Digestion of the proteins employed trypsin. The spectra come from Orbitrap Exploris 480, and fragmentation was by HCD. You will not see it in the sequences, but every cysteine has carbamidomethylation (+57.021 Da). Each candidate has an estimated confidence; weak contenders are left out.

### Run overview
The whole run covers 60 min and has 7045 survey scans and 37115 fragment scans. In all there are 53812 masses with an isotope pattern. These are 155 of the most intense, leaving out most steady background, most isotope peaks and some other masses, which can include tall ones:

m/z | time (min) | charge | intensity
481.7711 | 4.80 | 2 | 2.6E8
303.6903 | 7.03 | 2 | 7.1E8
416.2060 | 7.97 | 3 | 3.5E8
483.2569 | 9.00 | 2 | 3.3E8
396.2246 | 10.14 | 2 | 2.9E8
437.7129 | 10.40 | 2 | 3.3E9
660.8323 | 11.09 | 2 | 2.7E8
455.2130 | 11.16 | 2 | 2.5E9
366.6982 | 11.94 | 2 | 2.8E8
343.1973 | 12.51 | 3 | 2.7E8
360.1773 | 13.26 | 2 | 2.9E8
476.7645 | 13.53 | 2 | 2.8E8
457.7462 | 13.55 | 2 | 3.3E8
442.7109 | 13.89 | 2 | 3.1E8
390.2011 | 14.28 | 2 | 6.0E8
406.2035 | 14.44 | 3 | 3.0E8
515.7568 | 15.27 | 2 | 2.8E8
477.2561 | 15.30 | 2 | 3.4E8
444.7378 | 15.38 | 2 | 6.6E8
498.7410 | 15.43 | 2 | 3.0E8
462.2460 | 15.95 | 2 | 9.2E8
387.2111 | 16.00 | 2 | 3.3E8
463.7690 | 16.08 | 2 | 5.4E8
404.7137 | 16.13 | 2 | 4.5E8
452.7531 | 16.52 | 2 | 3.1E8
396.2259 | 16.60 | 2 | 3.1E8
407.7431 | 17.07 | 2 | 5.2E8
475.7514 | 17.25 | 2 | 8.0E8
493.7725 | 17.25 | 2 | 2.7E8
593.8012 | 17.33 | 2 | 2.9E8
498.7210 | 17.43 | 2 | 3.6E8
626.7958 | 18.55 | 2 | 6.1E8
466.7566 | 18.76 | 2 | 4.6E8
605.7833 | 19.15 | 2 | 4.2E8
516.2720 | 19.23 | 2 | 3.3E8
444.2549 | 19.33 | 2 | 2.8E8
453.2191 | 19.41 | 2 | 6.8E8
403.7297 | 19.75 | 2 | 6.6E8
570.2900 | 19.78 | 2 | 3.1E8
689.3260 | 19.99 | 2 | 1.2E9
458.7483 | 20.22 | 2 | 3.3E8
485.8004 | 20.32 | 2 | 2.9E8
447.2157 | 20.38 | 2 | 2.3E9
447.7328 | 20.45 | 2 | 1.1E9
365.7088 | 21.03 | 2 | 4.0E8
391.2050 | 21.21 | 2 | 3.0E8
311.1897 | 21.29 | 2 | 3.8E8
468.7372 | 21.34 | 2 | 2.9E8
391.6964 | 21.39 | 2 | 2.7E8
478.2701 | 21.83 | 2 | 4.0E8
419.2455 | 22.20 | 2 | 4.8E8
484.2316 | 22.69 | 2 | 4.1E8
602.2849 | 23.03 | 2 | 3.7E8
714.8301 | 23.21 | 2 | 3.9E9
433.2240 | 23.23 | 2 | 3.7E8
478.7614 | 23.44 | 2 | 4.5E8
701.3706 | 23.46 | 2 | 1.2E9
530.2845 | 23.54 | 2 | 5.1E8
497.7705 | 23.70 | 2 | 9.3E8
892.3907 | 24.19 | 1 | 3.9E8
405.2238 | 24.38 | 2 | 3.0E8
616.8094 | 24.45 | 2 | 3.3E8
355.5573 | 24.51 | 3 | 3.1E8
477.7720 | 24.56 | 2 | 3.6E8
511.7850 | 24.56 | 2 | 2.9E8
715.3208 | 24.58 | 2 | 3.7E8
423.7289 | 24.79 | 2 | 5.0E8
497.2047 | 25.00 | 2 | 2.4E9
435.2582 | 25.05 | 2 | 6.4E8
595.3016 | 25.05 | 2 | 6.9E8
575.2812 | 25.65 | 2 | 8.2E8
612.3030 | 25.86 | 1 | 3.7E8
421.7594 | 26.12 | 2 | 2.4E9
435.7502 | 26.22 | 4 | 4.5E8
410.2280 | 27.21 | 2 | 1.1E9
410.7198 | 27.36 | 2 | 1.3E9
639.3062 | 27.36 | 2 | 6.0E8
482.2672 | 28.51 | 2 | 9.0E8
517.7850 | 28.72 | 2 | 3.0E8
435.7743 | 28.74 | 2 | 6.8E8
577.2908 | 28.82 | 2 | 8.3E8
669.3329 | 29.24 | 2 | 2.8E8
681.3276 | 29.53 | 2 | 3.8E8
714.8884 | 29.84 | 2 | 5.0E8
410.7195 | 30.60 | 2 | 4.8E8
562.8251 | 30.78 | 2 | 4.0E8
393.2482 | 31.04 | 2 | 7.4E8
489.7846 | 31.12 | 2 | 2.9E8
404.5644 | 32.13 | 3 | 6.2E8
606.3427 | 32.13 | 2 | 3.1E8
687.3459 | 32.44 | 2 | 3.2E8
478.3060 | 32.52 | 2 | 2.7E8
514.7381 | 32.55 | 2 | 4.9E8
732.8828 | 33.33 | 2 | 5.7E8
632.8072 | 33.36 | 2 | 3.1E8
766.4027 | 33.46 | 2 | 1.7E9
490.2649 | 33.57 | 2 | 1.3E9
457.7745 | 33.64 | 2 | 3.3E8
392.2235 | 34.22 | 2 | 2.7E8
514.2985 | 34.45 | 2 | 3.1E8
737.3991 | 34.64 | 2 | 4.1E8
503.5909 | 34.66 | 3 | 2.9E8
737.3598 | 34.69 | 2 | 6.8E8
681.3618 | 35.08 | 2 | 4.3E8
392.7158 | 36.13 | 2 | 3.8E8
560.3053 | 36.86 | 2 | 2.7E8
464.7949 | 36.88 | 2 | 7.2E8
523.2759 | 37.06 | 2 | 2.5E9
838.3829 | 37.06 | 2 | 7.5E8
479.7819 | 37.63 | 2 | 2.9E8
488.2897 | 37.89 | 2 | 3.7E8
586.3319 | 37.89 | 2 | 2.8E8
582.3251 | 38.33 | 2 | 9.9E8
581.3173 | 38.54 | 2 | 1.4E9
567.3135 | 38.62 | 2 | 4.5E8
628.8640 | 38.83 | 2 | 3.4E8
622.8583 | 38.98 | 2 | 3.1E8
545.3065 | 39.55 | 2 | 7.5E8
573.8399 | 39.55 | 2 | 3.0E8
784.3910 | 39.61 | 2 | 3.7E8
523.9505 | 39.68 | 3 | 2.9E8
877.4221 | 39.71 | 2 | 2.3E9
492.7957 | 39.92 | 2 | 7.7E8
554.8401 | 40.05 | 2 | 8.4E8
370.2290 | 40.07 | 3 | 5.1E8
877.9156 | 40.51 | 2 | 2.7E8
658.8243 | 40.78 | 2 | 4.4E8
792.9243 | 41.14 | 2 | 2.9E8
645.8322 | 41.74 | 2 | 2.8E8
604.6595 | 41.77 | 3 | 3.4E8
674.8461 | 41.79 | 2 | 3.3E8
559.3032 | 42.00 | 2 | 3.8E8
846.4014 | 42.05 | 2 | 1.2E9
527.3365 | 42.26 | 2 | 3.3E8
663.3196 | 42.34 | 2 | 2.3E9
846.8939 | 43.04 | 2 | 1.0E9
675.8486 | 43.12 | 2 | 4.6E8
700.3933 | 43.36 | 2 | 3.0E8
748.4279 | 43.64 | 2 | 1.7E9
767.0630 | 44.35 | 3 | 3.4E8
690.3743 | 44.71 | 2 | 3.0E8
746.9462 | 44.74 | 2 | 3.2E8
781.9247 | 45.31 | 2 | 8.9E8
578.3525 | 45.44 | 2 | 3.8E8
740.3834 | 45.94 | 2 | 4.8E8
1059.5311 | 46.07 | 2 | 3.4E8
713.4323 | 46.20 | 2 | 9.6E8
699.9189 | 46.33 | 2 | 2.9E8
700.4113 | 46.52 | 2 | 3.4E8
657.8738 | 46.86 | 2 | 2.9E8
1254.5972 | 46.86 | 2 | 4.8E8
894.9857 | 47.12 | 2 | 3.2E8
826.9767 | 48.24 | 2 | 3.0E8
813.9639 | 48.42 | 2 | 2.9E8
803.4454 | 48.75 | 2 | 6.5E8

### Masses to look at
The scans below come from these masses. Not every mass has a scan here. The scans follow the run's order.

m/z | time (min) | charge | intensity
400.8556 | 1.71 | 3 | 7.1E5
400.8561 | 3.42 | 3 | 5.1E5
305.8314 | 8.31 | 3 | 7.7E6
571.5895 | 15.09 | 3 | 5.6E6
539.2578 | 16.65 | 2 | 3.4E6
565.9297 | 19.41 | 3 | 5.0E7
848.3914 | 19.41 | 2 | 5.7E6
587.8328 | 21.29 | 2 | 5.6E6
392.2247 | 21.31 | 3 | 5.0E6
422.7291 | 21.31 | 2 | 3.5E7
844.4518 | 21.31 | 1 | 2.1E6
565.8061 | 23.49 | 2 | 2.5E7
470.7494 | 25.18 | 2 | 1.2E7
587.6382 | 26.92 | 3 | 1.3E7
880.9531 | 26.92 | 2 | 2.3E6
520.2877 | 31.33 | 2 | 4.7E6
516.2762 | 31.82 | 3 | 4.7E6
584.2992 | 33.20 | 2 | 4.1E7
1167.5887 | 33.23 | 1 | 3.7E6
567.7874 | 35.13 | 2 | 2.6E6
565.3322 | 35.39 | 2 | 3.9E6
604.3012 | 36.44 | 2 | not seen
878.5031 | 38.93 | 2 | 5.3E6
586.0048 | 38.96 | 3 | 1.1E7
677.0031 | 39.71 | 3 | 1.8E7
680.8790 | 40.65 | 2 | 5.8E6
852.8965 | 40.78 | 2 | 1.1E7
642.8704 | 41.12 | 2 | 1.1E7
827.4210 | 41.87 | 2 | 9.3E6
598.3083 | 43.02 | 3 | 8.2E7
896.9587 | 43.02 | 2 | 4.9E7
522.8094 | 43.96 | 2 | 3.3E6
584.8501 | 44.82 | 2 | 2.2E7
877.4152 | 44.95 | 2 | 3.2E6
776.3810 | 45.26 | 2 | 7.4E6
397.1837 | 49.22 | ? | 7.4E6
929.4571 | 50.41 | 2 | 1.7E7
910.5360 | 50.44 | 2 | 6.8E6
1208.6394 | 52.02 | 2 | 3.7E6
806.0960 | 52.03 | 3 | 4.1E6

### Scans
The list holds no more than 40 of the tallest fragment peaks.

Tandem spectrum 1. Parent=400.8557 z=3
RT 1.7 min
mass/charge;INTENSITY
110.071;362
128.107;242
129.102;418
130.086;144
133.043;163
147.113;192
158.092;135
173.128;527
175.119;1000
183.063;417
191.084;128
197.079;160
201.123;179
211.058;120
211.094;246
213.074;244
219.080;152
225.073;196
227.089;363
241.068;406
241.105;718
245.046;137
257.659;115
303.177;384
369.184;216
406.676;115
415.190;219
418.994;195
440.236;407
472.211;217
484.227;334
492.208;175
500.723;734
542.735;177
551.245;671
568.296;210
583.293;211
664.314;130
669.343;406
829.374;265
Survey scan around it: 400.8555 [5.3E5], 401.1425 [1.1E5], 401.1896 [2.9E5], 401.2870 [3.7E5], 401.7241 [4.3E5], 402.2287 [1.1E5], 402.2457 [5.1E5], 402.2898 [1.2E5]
Rank 1: VTGNCTQHQR - near certain, 99%
Ion assignments: 175.119 = y1; 303.177 = y2; 440.236 = y3; 568.296 = y4; 669.343 = y5; 829.374 = y6; 415.190 = y6 2+; 472.211 = y7 2+; 500.723 = y8 2+; 551.245 = y9 2+; 201.123 = b2; 158.092 = y1-NH3; 406.676 = y6-NH3 2+; 492.208 = y8-NH3 2+; 542.735 = y9-NH3 2+; 173.128 = a2; 110.071 = immonium H; 133.043 = immonium C(cam)

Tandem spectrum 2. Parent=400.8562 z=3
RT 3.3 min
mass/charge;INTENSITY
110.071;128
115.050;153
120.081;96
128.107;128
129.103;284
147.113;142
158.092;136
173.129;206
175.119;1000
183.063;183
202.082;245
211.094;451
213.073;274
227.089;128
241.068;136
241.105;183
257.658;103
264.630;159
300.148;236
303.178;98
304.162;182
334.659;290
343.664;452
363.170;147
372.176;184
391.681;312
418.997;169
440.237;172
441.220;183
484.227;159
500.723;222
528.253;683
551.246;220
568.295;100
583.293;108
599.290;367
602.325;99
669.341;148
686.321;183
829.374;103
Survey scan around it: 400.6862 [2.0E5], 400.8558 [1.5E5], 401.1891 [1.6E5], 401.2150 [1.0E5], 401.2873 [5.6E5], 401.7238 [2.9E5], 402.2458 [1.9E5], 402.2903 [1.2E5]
Same precursor as scan 1, but 2 min later. Shared peaks include scan 1's y1, y2, y3, y4, y5, y6, y8 2+ and y9 2+.
Rank 1: VTGNCTQHQR - near certain, 99%
Ion assignments: 175.119 = y1; 303.178 = y2; 440.237 = y3; 568.295 = y4; 669.341 = y5; 829.374 = y6; 500.723 = y8 2+; 551.246 = y9 2+; 158.092 = y1-NH3; 173.129 = a2; 110.071 = immonium H

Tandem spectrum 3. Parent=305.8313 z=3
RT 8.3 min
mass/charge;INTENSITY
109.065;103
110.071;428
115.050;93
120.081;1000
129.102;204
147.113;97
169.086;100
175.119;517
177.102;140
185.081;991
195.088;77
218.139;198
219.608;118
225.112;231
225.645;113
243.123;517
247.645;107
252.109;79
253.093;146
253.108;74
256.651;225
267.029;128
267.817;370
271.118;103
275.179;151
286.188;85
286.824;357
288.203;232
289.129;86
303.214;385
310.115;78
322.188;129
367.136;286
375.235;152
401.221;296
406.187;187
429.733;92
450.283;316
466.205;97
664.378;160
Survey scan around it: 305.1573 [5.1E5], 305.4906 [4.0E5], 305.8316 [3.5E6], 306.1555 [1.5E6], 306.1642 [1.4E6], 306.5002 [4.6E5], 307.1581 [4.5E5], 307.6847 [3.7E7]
Rank 1: GGHDVFKR - near certain, 99%
Ion assignments: 175.119 = y1; 303.214 = y2; 450.283 = y3; 225.645 = y3 2+; 275.179 = y4 2+; 664.378 = y5; 401.221 = y6 2+; 267.817 = y6 3+; 429.733 = y7 2+; 286.824 = y7 3+; 115.050 = b2; 252.109 = b3; 367.136 = b4; 466.205 = b5; 286.188 = y2-NH3; 195.088 = internal GH; 253.093 = internal HD; 310.115 = internal GHD; 110.071 = immonium H; 120.081 = immonium F

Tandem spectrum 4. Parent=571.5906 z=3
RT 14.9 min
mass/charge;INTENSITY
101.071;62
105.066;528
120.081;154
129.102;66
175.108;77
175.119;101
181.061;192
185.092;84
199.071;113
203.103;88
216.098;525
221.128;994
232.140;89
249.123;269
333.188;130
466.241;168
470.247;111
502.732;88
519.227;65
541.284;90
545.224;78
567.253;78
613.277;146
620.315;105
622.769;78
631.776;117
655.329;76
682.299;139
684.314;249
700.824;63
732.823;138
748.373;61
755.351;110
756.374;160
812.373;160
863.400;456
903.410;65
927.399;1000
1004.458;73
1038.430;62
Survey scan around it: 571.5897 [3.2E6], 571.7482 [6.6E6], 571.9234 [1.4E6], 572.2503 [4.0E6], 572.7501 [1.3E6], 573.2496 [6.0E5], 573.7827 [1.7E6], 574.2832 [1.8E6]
Rank 1: TFTTQ[+0.9840]ETM[+15.9949]TNAHSAR - near certain, 99%
Ion assignments: 175.119 = y1; 333.188 = y3; 470.247 = y4; 541.284 = y5; 655.329 = y6; 756.374 = y7; 903.410 = y8; 1004.458 = y9; 502.732 = y9 2+; 567.253 = y10 2+; 631.776 = y11 2+; 682.299 = y12 2+; 732.823 = y13 2+; 249.123 = b2; 622.769 = y11-H2O 2+; 700.824 = y13-CH4SO 2+; 221.128 = a2; 120.081 = immonium F

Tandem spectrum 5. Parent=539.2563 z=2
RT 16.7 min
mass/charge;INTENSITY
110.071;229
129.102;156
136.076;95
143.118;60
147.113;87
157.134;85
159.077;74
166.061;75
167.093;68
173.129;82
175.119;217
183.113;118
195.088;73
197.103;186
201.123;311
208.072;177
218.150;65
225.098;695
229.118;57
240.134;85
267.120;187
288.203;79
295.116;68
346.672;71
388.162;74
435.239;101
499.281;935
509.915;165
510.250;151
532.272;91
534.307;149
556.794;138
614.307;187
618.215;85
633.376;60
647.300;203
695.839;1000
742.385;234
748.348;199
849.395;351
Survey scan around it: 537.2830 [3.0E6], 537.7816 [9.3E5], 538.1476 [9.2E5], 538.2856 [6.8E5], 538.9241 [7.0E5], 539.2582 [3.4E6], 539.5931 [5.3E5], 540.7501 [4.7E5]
Rank 1: EVTTDDELR - very likely, 95%
Ion assignments: 175.119 = y1; 288.203 = y2; 532.272 = y4; 647.300 = y5; 748.348 = y6; 849.395 = y7; 229.118 = b2; 201.123 = a2

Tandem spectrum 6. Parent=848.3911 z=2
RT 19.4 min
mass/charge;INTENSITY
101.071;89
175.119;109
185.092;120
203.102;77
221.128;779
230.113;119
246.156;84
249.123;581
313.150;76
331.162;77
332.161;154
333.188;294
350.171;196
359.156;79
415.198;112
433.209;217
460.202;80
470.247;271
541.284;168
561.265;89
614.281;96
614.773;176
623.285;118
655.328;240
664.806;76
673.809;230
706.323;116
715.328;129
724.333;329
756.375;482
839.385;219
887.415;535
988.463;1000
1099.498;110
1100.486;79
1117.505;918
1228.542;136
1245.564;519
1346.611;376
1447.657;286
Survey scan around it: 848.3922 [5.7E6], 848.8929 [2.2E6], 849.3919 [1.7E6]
Against scan 4, the neutral mass is about 16.98 Da lighter. Shared peaks include scan 4's b2, y1, y3, y4, y5, y6 and y7. Moved by the same mass, divided by the ion's charge: that scan's y11 2+ to 623.285, y12 2+ to 673.809, y13 2+ to 724.333.
Rank 1: TFTTQETMTNAHSAR - near certain, 99%
Ion assignments: 175.119 = y1; 246.156 = y2; 333.188 = y3; 470.247 = y4; 541.284 = y5; 655.328 = y6; 756.375 = y7; 887.415 = y8; 988.463 = y9; 1117.505 = y10; 1245.564 = y11; 623.285 = y11 2+; 1346.611 = y12; 673.809 = y12 2+; 1447.657 = y13; 724.333 = y13 2+; 249.123 = b2; 350.171 = b3; 1099.498 = y10-H2O; 1100.486 = y10-NH3; 1228.542 = y11-NH3; 614.281 = y11-H2O 2+; 614.773 = y11-NH3 2+; 664.806 = y12-H2O 2+; 715.328 = y13-H2O 2+; 332.161 = b3-H2O; 433.209 = b4-H2O; 561.265 = b5-H2O; 221.128 = a2; 839.385 = precursor-H2O 2+; 185.092 = internal TT-H2O; 203.102 = internal TT; 230.113 = internal TQ; 313.150 = internal TTQ-H2O; 331.162 = internal TTQ; 359.156 = internal TQE; 460.202 = internal TTQE; 101.071 = immonium Q

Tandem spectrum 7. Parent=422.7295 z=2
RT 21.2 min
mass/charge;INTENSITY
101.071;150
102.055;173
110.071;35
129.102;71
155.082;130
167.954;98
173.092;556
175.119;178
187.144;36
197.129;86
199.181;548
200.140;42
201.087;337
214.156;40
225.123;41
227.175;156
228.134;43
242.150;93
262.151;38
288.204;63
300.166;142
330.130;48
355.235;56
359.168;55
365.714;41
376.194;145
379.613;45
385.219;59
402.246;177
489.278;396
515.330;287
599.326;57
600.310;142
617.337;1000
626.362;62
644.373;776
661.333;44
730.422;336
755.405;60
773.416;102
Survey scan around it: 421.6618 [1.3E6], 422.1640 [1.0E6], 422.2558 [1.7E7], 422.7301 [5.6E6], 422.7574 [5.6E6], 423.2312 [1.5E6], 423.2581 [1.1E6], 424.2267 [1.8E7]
Rank 1: AEELNLR - near certain, 99%
Ion assignments: 175.119 = y1; 288.204 = y2; 402.246 = y3; 515.330 = y4; 644.373 = y5; 773.416 = y6; 201.087 = b2; 330.130 = b3; 385.219 = y3-NH3; 626.362 = y5-H2O; 755.405 = y6-H2O; 173.092 = a2; 102.055 = immonium E

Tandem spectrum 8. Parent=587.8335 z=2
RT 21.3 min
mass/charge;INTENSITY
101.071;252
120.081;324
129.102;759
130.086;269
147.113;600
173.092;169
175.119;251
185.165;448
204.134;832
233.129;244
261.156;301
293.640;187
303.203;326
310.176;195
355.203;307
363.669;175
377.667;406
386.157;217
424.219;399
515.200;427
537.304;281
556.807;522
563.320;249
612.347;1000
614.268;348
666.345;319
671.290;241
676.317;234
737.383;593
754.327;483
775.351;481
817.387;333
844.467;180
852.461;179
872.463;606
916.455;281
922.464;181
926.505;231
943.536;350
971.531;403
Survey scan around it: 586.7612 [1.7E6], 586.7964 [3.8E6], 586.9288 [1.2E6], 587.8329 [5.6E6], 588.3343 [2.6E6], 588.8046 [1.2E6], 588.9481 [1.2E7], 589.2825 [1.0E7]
Rank 1: VRDLQPYVGK - near certain, 99%
Ion assignments: 147.113 = y1; 204.134 = y2; 303.203 = y3; 563.320 = y5; 612.347 = b5; 355.203 = b6 2+; 872.463 = b7; 971.531 = b8; 129.102 = y1-H2O; 130.086 = y1-NH3; 844.467 = a7; 943.536 = a8; 101.071 = immonium Q

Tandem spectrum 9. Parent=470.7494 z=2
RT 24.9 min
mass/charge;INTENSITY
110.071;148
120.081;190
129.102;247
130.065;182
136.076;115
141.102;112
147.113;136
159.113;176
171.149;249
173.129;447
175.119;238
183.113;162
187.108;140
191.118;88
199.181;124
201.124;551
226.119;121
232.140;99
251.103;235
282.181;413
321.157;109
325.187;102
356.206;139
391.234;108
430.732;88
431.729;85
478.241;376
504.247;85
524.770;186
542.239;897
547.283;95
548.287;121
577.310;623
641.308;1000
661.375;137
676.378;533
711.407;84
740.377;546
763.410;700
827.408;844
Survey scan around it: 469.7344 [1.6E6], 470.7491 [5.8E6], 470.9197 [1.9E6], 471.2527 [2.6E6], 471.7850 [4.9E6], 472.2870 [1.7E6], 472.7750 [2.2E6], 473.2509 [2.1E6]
Rank 1: ISVVGM[+15.9949]YR - near certain, 99%
Ion assignments: 175.119 = y1; 542.239 = y4; 641.308 = y5; 321.157 = y5 2+; 740.377 = y6; 827.408 = y7; 201.124 = b2; 478.241 = y4-CH4SO; 577.310 = y5-CH4SO; 676.378 = y6-CH4SO; 763.410 = y7-CH4SO; 183.113 = b2-H2O; 282.181 = b3-H2O; 173.129 = a2; 159.113 = internal SV-CO; 187.108 = internal SV; 136.076 = immonium Y

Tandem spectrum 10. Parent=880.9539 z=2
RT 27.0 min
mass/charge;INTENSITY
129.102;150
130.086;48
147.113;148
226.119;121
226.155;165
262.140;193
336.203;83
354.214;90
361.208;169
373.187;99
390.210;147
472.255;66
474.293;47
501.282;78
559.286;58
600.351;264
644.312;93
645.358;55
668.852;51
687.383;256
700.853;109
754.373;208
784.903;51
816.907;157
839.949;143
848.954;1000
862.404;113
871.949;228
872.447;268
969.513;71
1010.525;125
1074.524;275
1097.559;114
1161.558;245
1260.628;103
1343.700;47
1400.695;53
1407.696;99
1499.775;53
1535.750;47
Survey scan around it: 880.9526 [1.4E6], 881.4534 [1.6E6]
Rank 1: KPQFVSPGQM[+15.9949]GNIVDK - near certain, 99%
Ion assignments: 147.113 = y1; 262.140 = y2; 361.208 = y3; 474.293 = y4; 645.358 = y6; 1074.524 = y10; 1161.558 = y11; 1260.628 = y12; 1407.696 = y13; 1535.750 = y14; 816.907 = y15 2+; 226.155 = b2; 354.214 = b3; 501.282 = b4; 600.351 = b5; 687.383 = b6; 969.513 = b9; 644.312 = b12 2+; 1400.695 = b13; 700.853 = b13 2+; 1499.775 = b14; 129.102 = y1-H2O; 130.086 = y1-NH3; 1010.525 = y10-CH4SO; 1097.559 = y11-CH4SO; 1343.700 = y13-CH4SO; 784.903 = y15-CH4SO 2+; 336.203 = b3-H2O; 848.954 = precursor-CH4SO 2+; 871.949 = precursor-H2O 2+; 872.447 = precursor-NH3 2+; 226.119 = internal PQ; 373.187 = internal PQF; 472.255 = internal PQFV; 559.286 = internal PQFVS

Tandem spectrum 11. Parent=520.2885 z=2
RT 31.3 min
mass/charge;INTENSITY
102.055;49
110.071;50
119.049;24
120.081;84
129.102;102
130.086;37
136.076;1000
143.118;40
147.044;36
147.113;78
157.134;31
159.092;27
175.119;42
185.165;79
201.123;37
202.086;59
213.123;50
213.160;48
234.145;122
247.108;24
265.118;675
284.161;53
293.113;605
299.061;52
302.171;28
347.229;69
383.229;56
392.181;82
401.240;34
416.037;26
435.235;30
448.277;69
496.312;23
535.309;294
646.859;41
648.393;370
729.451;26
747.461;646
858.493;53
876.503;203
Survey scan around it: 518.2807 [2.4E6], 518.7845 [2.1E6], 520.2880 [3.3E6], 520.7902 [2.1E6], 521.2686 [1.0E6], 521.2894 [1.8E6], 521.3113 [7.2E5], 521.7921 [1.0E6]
Rank 1: YEVISTLSK - near certain, 99%
Ion assignments: 147.113 = y1; 234.145 = y2; 347.229 = y3; 448.277 = y4; 535.309 = y5; 648.393 = y6; 747.461 = y7; 876.503 = y8; 293.113 = b2; 392.181 = b3; 129.102 = y1-H2O; 130.086 = y1-NH3; 729.451 = y7-H2O; 858.493 = y8-H2O; 265.118 = a2; 185.165 = internal VI-CO; 201.123 = internal IS; 213.160 = internal VI; 284.161 = internal IST-H2O; 302.171 = internal IST; 401.240 = internal VIST; 102.055 = immonium E; 136.076 = immonium Y

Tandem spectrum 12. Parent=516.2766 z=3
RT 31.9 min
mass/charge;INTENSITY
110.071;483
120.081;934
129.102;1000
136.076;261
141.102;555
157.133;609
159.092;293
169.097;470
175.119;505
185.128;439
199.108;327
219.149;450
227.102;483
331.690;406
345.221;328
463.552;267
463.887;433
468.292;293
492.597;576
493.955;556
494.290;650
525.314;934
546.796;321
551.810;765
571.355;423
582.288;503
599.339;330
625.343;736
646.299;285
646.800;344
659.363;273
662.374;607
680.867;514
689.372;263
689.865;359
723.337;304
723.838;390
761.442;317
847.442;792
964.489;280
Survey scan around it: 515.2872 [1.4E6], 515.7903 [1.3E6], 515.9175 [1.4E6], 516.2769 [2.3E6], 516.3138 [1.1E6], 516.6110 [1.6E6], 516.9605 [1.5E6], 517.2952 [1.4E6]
Rank 1: APQ[+0.9840]FAGGGVVHGPVPR - very likely, 85%; else APQFAGGGVVHGPVPR picked at isotope +1 - long shot, 10%
Ion assignments for the first candidate: 175.119 = y1; 468.292 = y4; 525.314 = y5; 662.374 = y6; 331.690 = y6 2+; 761.442 = y7; 551.810 = y12 2+; 625.343 = y13 2+; 689.865 = y14 2+; 492.597 = y15 3+; 169.097 = b2; 141.102 = a2; 110.071 = immonium H; 120.081 = immonium F

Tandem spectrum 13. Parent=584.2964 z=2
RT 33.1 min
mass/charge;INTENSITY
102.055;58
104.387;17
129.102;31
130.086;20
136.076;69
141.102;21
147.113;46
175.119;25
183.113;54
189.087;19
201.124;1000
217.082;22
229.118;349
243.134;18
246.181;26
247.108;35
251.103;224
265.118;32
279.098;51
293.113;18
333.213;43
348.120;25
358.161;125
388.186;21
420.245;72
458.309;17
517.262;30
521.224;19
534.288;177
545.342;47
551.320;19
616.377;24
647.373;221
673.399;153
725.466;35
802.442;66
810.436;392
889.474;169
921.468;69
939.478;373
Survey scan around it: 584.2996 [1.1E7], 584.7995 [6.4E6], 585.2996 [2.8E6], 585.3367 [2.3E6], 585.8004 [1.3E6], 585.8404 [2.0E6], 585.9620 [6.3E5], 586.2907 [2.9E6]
Rank 1: DLEYLNSSVK - near certain, 99%
Ion assignments: 147.113 = y1; 246.181 = y2; 333.213 = y3; 420.245 = y4; 534.288 = y5; 647.373 = y6; 810.436 = y7; 939.478 = y8; 229.118 = b2; 358.161 = b3; 521.224 = b4; 129.102 = y1-H2O; 130.086 = y1-NH3; 517.262 = y5-NH3; 921.468 = y8-H2O; 201.124 = a2; 243.134 = internal LE; 265.118 = internal EY-CO; 293.113 = internal EY; 388.186 = internal NSSV; 102.055 = immonium E; 136.076 = immonium Y

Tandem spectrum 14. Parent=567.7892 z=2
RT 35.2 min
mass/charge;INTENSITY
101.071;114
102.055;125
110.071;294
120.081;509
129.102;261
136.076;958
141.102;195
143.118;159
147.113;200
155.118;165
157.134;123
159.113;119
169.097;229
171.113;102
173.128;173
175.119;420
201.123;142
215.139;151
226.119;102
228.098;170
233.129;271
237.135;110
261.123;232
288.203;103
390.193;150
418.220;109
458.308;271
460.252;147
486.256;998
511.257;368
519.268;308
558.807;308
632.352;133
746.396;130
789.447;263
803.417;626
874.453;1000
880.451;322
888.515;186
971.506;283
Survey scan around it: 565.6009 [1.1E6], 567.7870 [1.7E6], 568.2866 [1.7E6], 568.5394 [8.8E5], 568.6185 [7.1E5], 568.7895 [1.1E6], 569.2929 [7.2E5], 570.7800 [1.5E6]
Rank 1: YPAGNITGWR - near certain, 99%
Ion assignments: 175.119 = y1; 418.220 = y3; 519.268 = y4; 632.352 = y5; 746.396 = y6; 803.417 = y7; 874.453 = y8; 971.506 = y9; 486.256 = y9 2+; 261.123 = b2; 233.129 = a2; 141.102 = internal PA-CO; 169.097 = internal PA; 215.139 = internal IT; 226.119 = internal PAG; 136.076 = immonium Y

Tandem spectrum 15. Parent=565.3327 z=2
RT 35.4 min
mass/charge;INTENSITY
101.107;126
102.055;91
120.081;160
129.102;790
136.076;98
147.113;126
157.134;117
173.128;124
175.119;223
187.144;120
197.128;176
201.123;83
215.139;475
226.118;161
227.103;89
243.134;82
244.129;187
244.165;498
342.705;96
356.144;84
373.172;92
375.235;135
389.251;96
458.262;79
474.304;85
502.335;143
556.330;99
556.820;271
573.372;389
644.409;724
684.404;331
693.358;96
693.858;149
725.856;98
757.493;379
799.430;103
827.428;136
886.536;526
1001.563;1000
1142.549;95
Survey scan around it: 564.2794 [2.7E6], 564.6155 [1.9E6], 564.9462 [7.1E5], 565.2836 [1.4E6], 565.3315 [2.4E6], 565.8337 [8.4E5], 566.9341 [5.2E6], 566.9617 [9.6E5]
Rank 1: KDELAAIITR - near certain, 99%
Ion assignments: 175.119 = y1; 389.251 = y3; 502.335 = y4; 573.372 = y5; 644.409 = y6; 757.493 = y7; 886.536 = y8; 1001.563 = y9; 244.129 = b2; 373.172 = b3; 226.118 = b2-H2O; 227.103 = b2-NH3; 356.144 = b3-NH3; 101.107 = a1; 556.330 = precursor-H2O 2+; 556.820 = precursor-NH3 2+; 187.144 = internal IT-CO; 197.128 = internal IT-H2O; 215.139 = internal IT; 243.134 = internal EL; 102.055 = immonium E

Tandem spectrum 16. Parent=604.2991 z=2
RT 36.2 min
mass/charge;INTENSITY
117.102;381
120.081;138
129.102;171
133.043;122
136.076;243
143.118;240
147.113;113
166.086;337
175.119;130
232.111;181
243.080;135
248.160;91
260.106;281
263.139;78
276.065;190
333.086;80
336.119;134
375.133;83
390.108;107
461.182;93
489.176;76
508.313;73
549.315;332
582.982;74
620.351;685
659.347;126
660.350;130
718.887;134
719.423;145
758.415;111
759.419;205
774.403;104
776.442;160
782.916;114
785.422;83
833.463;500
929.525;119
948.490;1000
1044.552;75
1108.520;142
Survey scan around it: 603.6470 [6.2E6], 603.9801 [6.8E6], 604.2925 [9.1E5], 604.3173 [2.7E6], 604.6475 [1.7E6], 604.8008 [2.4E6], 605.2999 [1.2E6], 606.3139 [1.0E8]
Rank 1: VCDGGVAGGFLR - near certain, 99%
Ion assignments: 175.119 = y1; 549.315 = y5; 620.351 = y6; 719.423 = y7; 776.442 = y8; 833.463 = y9; 948.490 = y10; 1108.520 = y11; 260.106 = b2; 375.133 = b3; 489.176 = b5; 759.419 = y8-NH3; 232.111 = a2; 461.182 = a5; 276.065 = internal CD; 333.086 = internal CDG; 390.108 = internal CDGG; 120.081 = immonium F; 133.043 = immonium C(cam)

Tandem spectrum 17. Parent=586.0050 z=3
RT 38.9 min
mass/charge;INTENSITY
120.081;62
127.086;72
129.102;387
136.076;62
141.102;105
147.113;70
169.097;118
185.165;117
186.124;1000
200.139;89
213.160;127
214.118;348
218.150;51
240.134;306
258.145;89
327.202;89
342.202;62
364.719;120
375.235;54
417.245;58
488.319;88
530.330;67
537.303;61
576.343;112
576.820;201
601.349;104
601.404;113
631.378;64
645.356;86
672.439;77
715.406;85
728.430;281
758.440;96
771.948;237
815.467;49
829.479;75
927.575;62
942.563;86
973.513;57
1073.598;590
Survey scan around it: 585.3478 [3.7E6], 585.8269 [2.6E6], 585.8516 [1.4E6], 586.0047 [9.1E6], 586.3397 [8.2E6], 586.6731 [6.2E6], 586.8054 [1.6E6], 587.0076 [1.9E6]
Rank 1: NVLVEKPFTPTLAQAK - near certain, 99%
Ion assignments: 147.113 = y1; 218.150 = y2; 417.245 = y4; 530.330 = y5; 631.378 = y6; 728.430 = y7; 364.719 = y7 2+; 829.479 = y8; 1073.598 = y10; 537.303 = y10 2+; 601.349 = y11 2+; 715.406 = y13 2+; 771.948 = y14 2+; 214.118 = b2; 327.202 = b3; 129.102 = y1-H2O; 200.139 = y2-H2O; 186.124 = a2; 185.165 = internal VL-CO; 213.160 = internal VL; 240.134 = internal EK-H2O; 258.145 = internal EK; 342.202 = internal LVE; 120.081 = immonium F
Probable co-eluting peptide: QDGPTALILSR, charge 2, m/z 585.83; its peaks: 375.235 = y3; 488.319 = y4; 601.404 = y5; 672.439 = y6

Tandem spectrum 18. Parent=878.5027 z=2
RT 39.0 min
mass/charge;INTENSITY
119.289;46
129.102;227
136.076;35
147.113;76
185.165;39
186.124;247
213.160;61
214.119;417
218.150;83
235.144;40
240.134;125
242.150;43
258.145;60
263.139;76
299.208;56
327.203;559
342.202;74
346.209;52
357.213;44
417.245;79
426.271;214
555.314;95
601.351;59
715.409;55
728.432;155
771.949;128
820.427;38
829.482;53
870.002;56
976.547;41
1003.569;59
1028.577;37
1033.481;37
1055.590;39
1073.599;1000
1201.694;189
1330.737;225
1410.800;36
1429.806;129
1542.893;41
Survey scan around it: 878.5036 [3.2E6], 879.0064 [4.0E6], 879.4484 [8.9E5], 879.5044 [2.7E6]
Same neutral mass as scan 17, at another charge and at about the same time. The peaks in common include that scan's y2, y4, y7, y8, y10, y11 2+, y13 2+ and y14 2+.
Rank 1: NVLVEKPFTPTLAQAK - near certain, 99%
Ion assignments: 147.113 = y1; 218.150 = y2; 346.209 = y3; 417.245 = y4; 728.432 = y7; 829.482 = y8; 976.547 = y9; 1073.599 = y10; 1201.694 = y11; 601.351 = y11 2+; 1330.737 = y12; 1429.806 = y13; 715.409 = y13 2+; 1542.893 = y14; 771.949 = y14 2+; 214.119 = b2; 327.203 = b3; 426.271 = b4; 555.314 = b5; 1028.577 = b9; 1410.800 = b13; 129.102 = y1-H2O; 1055.590 = y10-H2O; 186.124 = a2; 299.208 = a3; 185.165 = internal VL-CO; 213.160 = internal VL; 240.134 = internal EK-H2O; 258.145 = internal EK; 342.202 = internal LVE; 357.213 = internal VEK

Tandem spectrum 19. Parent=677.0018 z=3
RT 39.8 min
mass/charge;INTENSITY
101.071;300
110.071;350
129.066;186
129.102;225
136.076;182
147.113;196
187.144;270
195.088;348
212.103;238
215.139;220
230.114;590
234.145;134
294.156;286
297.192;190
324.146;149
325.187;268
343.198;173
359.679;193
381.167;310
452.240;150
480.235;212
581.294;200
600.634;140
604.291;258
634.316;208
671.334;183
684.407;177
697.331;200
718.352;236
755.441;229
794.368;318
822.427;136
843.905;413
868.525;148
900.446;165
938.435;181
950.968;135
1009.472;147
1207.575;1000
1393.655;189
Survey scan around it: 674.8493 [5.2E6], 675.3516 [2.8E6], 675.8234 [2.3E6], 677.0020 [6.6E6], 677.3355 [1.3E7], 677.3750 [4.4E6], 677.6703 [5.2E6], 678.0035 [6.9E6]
Rank 1: GATIVGHWPTAGYHFEASK - near certain, 99%
Ion assignments: 147.113 = y1; 234.145 = y2; 581.294 = y5; 718.352 = y6; 359.679 = y6 2+; 938.435 = y8; 1009.472 = y9; 1207.575 = y11; 604.291 = y11 2+; 1393.655 = y12; 697.331 = y12 2+; 794.368 = y14 2+; 843.905 = y15 2+; 900.446 = y16 2+; 600.634 = y16 3+; 950.968 = y17 2+; 634.316 = y17 3+; 129.066 = b2; 230.114 = b3; 343.198 = b4; 822.427 = b8; 129.102 = y1-H2O; 212.103 = b3-H2O; 325.187 = b4-H2O; 101.071 = a2; 187.144 = internal TI-CO; 195.088 = internal GH; 215.139 = internal TI; 294.156 = internal VGH; 324.146 = internal HW; 381.167 = internal GHW; 480.235 = internal VGHW; 110.071 = immonium H; 136.076 = immonium Y

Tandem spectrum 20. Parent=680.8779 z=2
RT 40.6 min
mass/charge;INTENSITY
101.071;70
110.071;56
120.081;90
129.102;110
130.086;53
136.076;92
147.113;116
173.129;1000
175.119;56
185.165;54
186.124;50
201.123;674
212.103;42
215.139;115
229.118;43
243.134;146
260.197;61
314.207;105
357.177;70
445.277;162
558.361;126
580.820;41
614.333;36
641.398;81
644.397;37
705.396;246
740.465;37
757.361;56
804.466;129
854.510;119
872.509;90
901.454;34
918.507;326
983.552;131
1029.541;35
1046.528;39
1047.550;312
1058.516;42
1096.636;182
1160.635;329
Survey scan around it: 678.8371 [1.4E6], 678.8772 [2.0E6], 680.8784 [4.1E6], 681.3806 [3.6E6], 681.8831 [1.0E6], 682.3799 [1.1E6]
Rank 1: TVLENVM[+15.9949]LGQIK - near certain, 99%
Ion assignments: 147.113 = y1; 260.197 = y2; 445.277 = y4; 558.361 = y5; 705.396 = y6; 804.466 = y7; 918.507 = y8; 1047.550 = y9; 1160.635 = y10; 580.820 = y10 2+; 201.123 = b2; 314.207 = b3; 129.102 = y1-H2O; 130.086 = y1-NH3; 641.398 = y6-CH4SO; 740.465 = y7-CH4SO; 854.510 = y8-CH4SO; 983.552 = y9-CH4SO; 1029.541 = y9-H2O; 1096.636 = y10-CH4SO; 173.129 = a2; 215.139 = internal LE-CO; 243.134 = internal LE; 357.177 = internal LEN; 101.071 = immonium Q

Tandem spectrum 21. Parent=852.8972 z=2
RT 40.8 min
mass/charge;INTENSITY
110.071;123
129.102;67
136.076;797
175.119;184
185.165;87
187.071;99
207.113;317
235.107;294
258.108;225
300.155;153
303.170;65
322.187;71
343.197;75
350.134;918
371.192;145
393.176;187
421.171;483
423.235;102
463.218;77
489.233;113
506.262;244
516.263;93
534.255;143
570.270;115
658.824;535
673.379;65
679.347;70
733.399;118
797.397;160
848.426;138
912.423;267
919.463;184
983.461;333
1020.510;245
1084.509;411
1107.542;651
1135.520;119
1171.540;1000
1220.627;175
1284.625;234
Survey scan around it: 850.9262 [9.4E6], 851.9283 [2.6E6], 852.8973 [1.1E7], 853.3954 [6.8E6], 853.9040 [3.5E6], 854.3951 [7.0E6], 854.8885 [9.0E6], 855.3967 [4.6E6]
Rank 1: YADALSTADNIM[+15.9949]TFR - near certain, 99%
Ion assignments: 175.119 = y1; 322.187 = y2; 423.235 = y3; 570.270 = y4; 797.397 = y6; 912.423 = y7; 983.461 = y8; 1084.509 = y9; 1171.540 = y10; 1284.625 = y11; 235.107 = b2; 350.134 = b3; 421.171 = b4; 534.255 = b5; 1135.520 = b11; 733.399 = y6-CH4SO; 848.426 = y7-CH4SO; 919.463 = y8-CH4SO; 1020.510 = y9-CH4SO; 1107.542 = y10-CH4SO; 1220.627 = y11-CH4SO; 207.113 = a2; 393.176 = a4; 506.262 = a5; 187.071 = internal AD; 258.108 = internal ADA; 300.155 = internal DAL; 371.192 = internal ADAL; 136.076 = immonium Y

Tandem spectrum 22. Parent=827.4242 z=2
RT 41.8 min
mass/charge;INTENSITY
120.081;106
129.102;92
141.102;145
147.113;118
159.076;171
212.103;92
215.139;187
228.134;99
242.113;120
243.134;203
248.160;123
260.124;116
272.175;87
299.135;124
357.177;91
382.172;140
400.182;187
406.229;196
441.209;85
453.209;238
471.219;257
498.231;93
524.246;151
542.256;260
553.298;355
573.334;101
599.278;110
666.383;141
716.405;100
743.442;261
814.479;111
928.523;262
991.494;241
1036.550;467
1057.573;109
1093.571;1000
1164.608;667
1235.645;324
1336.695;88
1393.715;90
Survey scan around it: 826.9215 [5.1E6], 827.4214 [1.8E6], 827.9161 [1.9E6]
Rank 1: TGTGTAAGPCLIFSATK picked at isotope +1 - near certain, 99%
Ion assignments: 147.113 = y1; 248.160 = y2; 406.229 = y4; 553.298 = y5; 666.383 = y6; 1036.550 = y9; 1093.571 = y10; 1164.608 = y11; 1235.645 = y12; 1336.695 = y13; 1393.715 = y14; 159.076 = b2; 260.124 = b3; 129.102 = y1-H2O; 242.113 = b3-H2O; 299.135 = b4-H2O; 400.182 = b5-H2O; 471.219 = b6-H2O; 542.256 = b7-H2O; 599.278 = b8-H2O; 120.081 = immonium F

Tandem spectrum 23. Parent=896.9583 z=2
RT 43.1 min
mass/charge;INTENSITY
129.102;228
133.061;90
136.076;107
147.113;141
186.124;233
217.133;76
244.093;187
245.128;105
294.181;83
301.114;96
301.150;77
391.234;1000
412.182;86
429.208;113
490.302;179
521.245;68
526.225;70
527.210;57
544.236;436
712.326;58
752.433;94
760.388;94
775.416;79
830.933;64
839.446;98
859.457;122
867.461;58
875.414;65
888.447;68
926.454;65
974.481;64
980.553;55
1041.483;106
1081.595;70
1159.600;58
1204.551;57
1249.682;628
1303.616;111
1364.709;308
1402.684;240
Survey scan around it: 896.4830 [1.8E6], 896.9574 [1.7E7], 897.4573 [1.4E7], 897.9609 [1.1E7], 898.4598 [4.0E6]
Rank 1: DQGKDPATLDYVVPFK - near certain, 99%
Ion assignments: 147.113 = y1; 294.181 = y2; 391.234 = y3; 490.302 = y4; 752.433 = y6; 867.461 = y7; 980.553 = y8; 1081.595 = y9; 1249.682 = y11; 1364.709 = y12; 775.416 = y14 2+; 839.446 = y15 2+; 244.093 = b2; 301.114 = b3; 429.208 = b4; 544.236 = b5; 712.326 = b7; 926.454 = b9; 1041.483 = b10; 521.245 = b10 2+; 1204.551 = b11; 1303.616 = b12; 1402.684 = b13; 129.102 = y1-H2O; 830.933 = y15-NH3 2+; 412.182 = b4-NH3; 526.225 = b5-H2O; 527.210 = b5-NH3; 888.447 = precursor-NH3 2+; 186.124 = internal GK; 217.133 = internal PF-CO; 245.128 = internal PF; 301.150 = internal GKD; 136.076 = immonium Y

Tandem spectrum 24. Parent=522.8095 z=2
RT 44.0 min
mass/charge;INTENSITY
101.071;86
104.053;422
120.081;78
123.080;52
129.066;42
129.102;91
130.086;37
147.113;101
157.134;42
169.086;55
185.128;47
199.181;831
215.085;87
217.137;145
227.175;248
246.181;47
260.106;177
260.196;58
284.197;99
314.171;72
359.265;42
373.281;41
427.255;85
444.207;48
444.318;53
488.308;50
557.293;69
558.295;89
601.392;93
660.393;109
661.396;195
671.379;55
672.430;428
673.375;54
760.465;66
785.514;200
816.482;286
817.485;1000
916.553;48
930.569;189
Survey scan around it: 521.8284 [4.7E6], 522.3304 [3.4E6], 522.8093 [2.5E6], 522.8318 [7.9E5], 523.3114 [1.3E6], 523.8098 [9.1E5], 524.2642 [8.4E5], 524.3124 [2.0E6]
Rank 1: GAMIAIELVK - near certain, 99%
Ion assignments: 147.113 = y1; 246.181 = y2; 359.265 = y3; 488.308 = y4; 601.392 = y5; 672.430 = y6; 785.514 = y7; 916.553 = y8; 129.066 = b2; 260.106 = b3; 129.102 = y1-H2O; 130.086 = y1-NH3; 101.071 = a2; 314.171 = internal AIE; 427.255 = internal IAIE; 104.053 = immonium M

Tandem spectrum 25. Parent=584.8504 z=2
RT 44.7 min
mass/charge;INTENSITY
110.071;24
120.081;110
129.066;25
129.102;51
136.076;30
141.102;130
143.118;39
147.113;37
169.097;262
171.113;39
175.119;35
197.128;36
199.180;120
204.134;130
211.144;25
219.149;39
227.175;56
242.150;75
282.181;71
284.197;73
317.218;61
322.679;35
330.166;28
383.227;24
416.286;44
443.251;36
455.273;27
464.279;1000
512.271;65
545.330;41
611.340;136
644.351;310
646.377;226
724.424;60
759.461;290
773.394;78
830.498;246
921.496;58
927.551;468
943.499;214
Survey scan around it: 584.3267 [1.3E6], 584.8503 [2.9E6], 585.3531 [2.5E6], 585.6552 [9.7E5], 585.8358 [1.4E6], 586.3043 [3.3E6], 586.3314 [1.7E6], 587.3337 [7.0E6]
Rank 1: AGLPAITEVIGK - near certain, 99%
Ion assignments: 147.113 = y1; 204.134 = y2; 317.218 = y3; 416.286 = y4; 545.330 = y5; 646.377 = y6; 759.461 = y7; 830.498 = y8; 927.551 = y9; 464.279 = y9 2+; 129.066 = b2; 242.150 = b3; 129.102 = y1-H2O; 455.273 = y9-H2O 2+; 141.102 = internal PA-CO; 143.118 = internal GL-CO; 169.097 = internal PA; 171.113 = internal GL; 211.144 = internal LP; 282.181 = internal LPA; 330.166 = internal TEV; 383.227 = internal PAIT; 443.251 = internal ITEV; 512.271 = internal PAITE; 611.340 = internal PAITEV

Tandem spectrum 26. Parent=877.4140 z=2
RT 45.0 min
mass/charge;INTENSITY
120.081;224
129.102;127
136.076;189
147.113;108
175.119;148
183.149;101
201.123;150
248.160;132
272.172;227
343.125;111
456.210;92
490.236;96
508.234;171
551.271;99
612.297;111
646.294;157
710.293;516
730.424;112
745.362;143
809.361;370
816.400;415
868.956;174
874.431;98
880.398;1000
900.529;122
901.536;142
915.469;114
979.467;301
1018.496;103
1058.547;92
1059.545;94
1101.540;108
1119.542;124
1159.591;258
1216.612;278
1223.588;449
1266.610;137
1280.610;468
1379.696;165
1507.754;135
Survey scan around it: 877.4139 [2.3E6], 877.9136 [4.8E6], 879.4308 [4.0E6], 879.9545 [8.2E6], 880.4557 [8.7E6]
Rank 1: LSGSEGPFVAVSDWM[+15.9949]R - near certain, 99%
Ion assignments: 175.119 = y1; 508.234 = y3; 710.293 = y5; 809.361 = y6; 880.398 = y7; 979.467 = y8; 490.236 = y8 2+; 1223.588 = y10; 612.297 = y10 2+; 1280.610 = y11; 201.123 = b2; 874.431 = b9; 646.294 = y5-CH4SO; 745.362 = y6-CH4SO; 816.400 = y7-CH4SO; 915.469 = y8-CH4SO; 1159.591 = y10-CH4SO; 1216.612 = y11-CH4SO; 456.210 = b5-H2O; 120.081 = immonium F

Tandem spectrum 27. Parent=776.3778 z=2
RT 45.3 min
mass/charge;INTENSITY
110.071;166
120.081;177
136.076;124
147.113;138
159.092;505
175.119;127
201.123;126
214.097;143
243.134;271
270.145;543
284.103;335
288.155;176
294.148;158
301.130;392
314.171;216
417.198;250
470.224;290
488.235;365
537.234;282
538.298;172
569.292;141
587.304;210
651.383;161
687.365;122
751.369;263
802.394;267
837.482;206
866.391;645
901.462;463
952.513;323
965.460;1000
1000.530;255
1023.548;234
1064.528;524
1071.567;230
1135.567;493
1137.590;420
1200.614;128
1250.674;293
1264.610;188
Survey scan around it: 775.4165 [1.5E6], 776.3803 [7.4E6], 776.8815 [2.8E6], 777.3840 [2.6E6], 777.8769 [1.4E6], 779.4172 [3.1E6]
Rank 1: SSLEAVVDTLDQM[+15.9949]K - very likely, 90%
Ion assignments: 147.113 = y1; 294.148 = y2; 537.234 = y4; 751.369 = y6; 866.391 = y7; 965.460 = y8; 1064.528 = y9; 1135.567 = y10; 1264.610 = y11; 288.155 = b3; 417.198 = b4; 488.235 = b5; 587.304 = b6; 687.365 = y6-CH4SO; 802.394 = y7-CH4SO; 901.462 = y8-CH4SO; 1000.530 = y9-CH4SO; 1071.567 = y10-CH4SO; 1200.614 = y11-CH4SO; 270.145 = b3-H2O; 470.224 = b5-H2O; 569.292 = b6-H2O; 201.123 = internal SL; 243.134 = internal LE; 314.171 = internal LEA

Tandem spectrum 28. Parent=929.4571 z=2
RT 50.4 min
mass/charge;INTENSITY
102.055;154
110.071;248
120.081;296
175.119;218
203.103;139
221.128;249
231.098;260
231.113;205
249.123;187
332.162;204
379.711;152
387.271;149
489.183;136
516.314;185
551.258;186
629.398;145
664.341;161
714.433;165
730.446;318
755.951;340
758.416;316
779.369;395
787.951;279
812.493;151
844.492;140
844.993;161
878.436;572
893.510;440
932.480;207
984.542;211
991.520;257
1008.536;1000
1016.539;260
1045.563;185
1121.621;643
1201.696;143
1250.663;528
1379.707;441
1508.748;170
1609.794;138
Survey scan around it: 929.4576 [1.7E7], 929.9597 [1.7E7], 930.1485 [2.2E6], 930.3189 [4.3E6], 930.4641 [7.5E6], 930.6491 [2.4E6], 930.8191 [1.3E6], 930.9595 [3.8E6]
Rank 1: FTTEEEIDYTIELVR - near certain, 99%
Ion assignments: 175.119 = y1; 387.271 = y3; 516.314 = y4; 629.398 = y5; 730.446 = y6; 893.510 = y7; 1008.536 = y8; 1121.621 = y9; 1250.663 = y10; 1379.707 = y11; 1508.748 = y12; 1609.794 = y13; 249.123 = b2; 231.113 = b2-H2O; 332.162 = b3-H2O; 221.128 = a2; 203.103 = internal TT; 231.098 = internal TE; 489.183 = internal TEEE; 102.055 = immonium E; 120.081 = immonium F

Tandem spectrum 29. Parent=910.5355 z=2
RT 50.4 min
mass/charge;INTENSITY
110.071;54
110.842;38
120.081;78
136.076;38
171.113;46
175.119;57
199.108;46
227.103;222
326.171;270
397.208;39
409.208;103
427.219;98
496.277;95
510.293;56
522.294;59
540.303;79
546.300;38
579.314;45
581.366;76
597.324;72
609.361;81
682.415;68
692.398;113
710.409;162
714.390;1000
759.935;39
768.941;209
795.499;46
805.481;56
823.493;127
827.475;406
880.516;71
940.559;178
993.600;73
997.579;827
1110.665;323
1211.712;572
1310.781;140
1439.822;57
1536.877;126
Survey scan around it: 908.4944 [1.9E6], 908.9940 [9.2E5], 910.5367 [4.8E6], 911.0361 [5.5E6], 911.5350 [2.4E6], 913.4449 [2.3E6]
Rank 1: IGLPEVTLGLLPAGGGVTR - near certain, 99%
Ion assignments: 175.119 = y1; 546.300 = y6; 714.390 = y8; 827.475 = y9; 940.559 = y10; 997.579 = y11; 1110.665 = y12; 1211.712 = y13; 1310.781 = y14; 1439.822 = y15; 1536.877 = y16; 768.941 = y16 2+; 171.113 = b2; 510.293 = b5; 609.361 = b6; 710.409 = b7; 823.493 = b8; 880.516 = b9; 993.600 = b10; 759.935 = y16-H2O 2+; 692.398 = b7-H2O; 805.481 = b8-H2O; 581.366 = a6; 682.415 = a7; 795.499 = a8; 199.108 = internal PE-CO; 227.103 = internal PE; 326.171 = internal PEV; 397.208 = internal GLPE; 427.219 = internal PEVT; 540.303 = internal PEVTL; 597.324 = internal PEVTLG

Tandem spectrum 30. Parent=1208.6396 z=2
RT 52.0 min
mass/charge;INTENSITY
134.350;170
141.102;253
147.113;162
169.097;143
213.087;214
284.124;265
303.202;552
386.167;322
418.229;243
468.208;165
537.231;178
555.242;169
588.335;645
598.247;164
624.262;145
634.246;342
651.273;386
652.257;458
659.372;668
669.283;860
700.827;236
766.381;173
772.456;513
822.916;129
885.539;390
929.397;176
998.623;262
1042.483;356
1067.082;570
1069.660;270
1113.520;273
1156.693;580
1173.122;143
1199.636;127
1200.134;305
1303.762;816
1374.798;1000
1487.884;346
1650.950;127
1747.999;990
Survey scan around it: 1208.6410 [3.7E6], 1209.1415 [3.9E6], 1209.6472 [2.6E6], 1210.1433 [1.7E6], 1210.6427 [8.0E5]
Rank 1: APDPSSNPYLAFSALLLAGLDGVK - near certain, 99%
Ion assignments: 147.113 = y1; 303.202 = y3; 418.229 = y4; 588.335 = y6; 659.372 = y7; 772.456 = y8; 885.539 = y9; 998.623 = y10; 1069.660 = y11; 1156.693 = y12; 1303.762 = y13; 1374.798 = y14; 1487.884 = y15; 1650.950 = y16; 1747.999 = y17; 1067.082 = y21 2+; 1173.122 = y23 2+; 169.097 = b2; 284.124 = b3; 468.208 = b5; 555.242 = b6; 669.283 = b7; 929.397 = b9; 1042.483 = b10; 1113.520 = b11; 537.231 = b6-H2O; 651.273 = b7-H2O; 652.257 = b7-NH3; 141.102 = a2; 1199.636 = precursor-H2O 2+; 1200.134 = precursor-NH3 2+; 213.087 = internal PD; 386.167 = internal PSSN; 598.247 = internal PDPSSN

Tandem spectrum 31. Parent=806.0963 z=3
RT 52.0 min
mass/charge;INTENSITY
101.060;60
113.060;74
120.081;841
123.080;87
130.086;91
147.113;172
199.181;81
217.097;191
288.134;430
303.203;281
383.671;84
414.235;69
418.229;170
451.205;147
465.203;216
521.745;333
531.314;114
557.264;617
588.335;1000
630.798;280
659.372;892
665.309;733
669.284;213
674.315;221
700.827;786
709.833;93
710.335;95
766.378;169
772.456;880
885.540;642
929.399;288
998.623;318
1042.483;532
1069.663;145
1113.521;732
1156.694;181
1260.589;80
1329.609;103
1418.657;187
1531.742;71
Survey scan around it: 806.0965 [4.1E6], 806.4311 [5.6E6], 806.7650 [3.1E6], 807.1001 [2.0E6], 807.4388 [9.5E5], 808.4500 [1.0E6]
Same neutral mass as scan 30, in a different charge state and at about the same time. The peaks in common include scan 30's y4, y6, y7, y8, y9, y10, y11 and y12.
Rank 1: APDPSSNPYLAFSALLLAGLDGVK - likely, 80%; else PADPSSNPYLAFSALLLAGLDGVK - long shot, 15%
Ion assignments for the first candidate: 147.113 = y1; 303.203 = y3; 418.229 = y4; 531.314 = y5; 588.335 = y6; 659.372 = y7; 772.456 = y8; 885.540 = y9; 998.623 = y10; 1069.663 = y11; 1156.694 = y12; 669.284 = b7; 929.399 = b9; 1042.483 = b10; 1113.521 = b11; 1260.589 = b12; 1418.657 = b14; 1531.742 = b15; 130.086 = y1-NH3; 1329.609 = b13-H2O; 120.081 = immonium F

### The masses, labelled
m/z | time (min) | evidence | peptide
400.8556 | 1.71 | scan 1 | VTGNCTQHQR
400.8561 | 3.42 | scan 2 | VTGNCTQHQR
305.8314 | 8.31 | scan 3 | GGHDVFKR
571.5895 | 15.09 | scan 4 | TFTTQ[+0.9840]ETM[+15.9949]TNAHSAR
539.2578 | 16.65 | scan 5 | EVTTDDELR
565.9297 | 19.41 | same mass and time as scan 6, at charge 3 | TFTTQETMTNAHSAR
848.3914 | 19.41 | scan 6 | TFTTQETMTNAHSAR
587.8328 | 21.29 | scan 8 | VRDLQPYVGK
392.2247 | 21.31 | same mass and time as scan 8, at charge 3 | VRDLQPYVGK
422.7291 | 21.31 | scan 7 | AEELNLR
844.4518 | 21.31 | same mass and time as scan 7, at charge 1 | AEELNLR
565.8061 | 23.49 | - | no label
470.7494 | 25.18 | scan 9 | ISVVGM[+15.9949]YR
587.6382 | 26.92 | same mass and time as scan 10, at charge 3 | KPQFVSPGQM[+15.9949]GNIVDK
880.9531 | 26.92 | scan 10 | KPQFVSPGQM[+15.9949]GNIVDK
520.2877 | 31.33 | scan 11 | YEVISTLSK
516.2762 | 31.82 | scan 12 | APQ[+0.9840]FAGGGVVHGPVPR
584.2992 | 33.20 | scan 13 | DLEYLNSSVK
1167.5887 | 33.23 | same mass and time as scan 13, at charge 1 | DLEYLNSSVK
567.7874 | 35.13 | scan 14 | YPAGNITGWR
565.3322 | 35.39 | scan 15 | KDELAAIITR
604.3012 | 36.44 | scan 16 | VCDGGVAGGFLR
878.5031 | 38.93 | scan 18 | NVLVEKPFTPTLAQAK
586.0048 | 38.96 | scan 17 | NVLVEKPFTPTLAQAK
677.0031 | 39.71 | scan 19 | GATIVGHWPTAGYHFEASK
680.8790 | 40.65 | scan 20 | TVLENVM[+15.9949]LGQIK
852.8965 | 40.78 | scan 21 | YADALSTADNIM[+15.9949]TFR
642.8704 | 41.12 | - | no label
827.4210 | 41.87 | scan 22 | TGTGTAAGPCLIFSATK picked at isotope +1
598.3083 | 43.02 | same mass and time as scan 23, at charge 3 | DQGKDPATLDYVVPFK
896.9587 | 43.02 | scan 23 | DQGKDPATLDYVVPFK
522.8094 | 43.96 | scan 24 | GAMIAIELVK
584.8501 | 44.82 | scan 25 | AGLPAITEVIGK
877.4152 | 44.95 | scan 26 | LSGSEGPFVAVSDWM[+15.9949]R
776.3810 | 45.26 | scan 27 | SSLEAVVDTLDQM[+15.9949]K
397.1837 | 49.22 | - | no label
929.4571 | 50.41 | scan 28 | FTTEEEIDYTIELVR
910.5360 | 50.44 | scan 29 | IGLPEVTLGLLPAGGGVTR
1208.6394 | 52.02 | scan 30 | APDPSSNPYLAFSALLLAGLDGVK
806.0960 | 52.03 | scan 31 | APDPSSNPYLAFSALLLAGLDGVK (uncertain)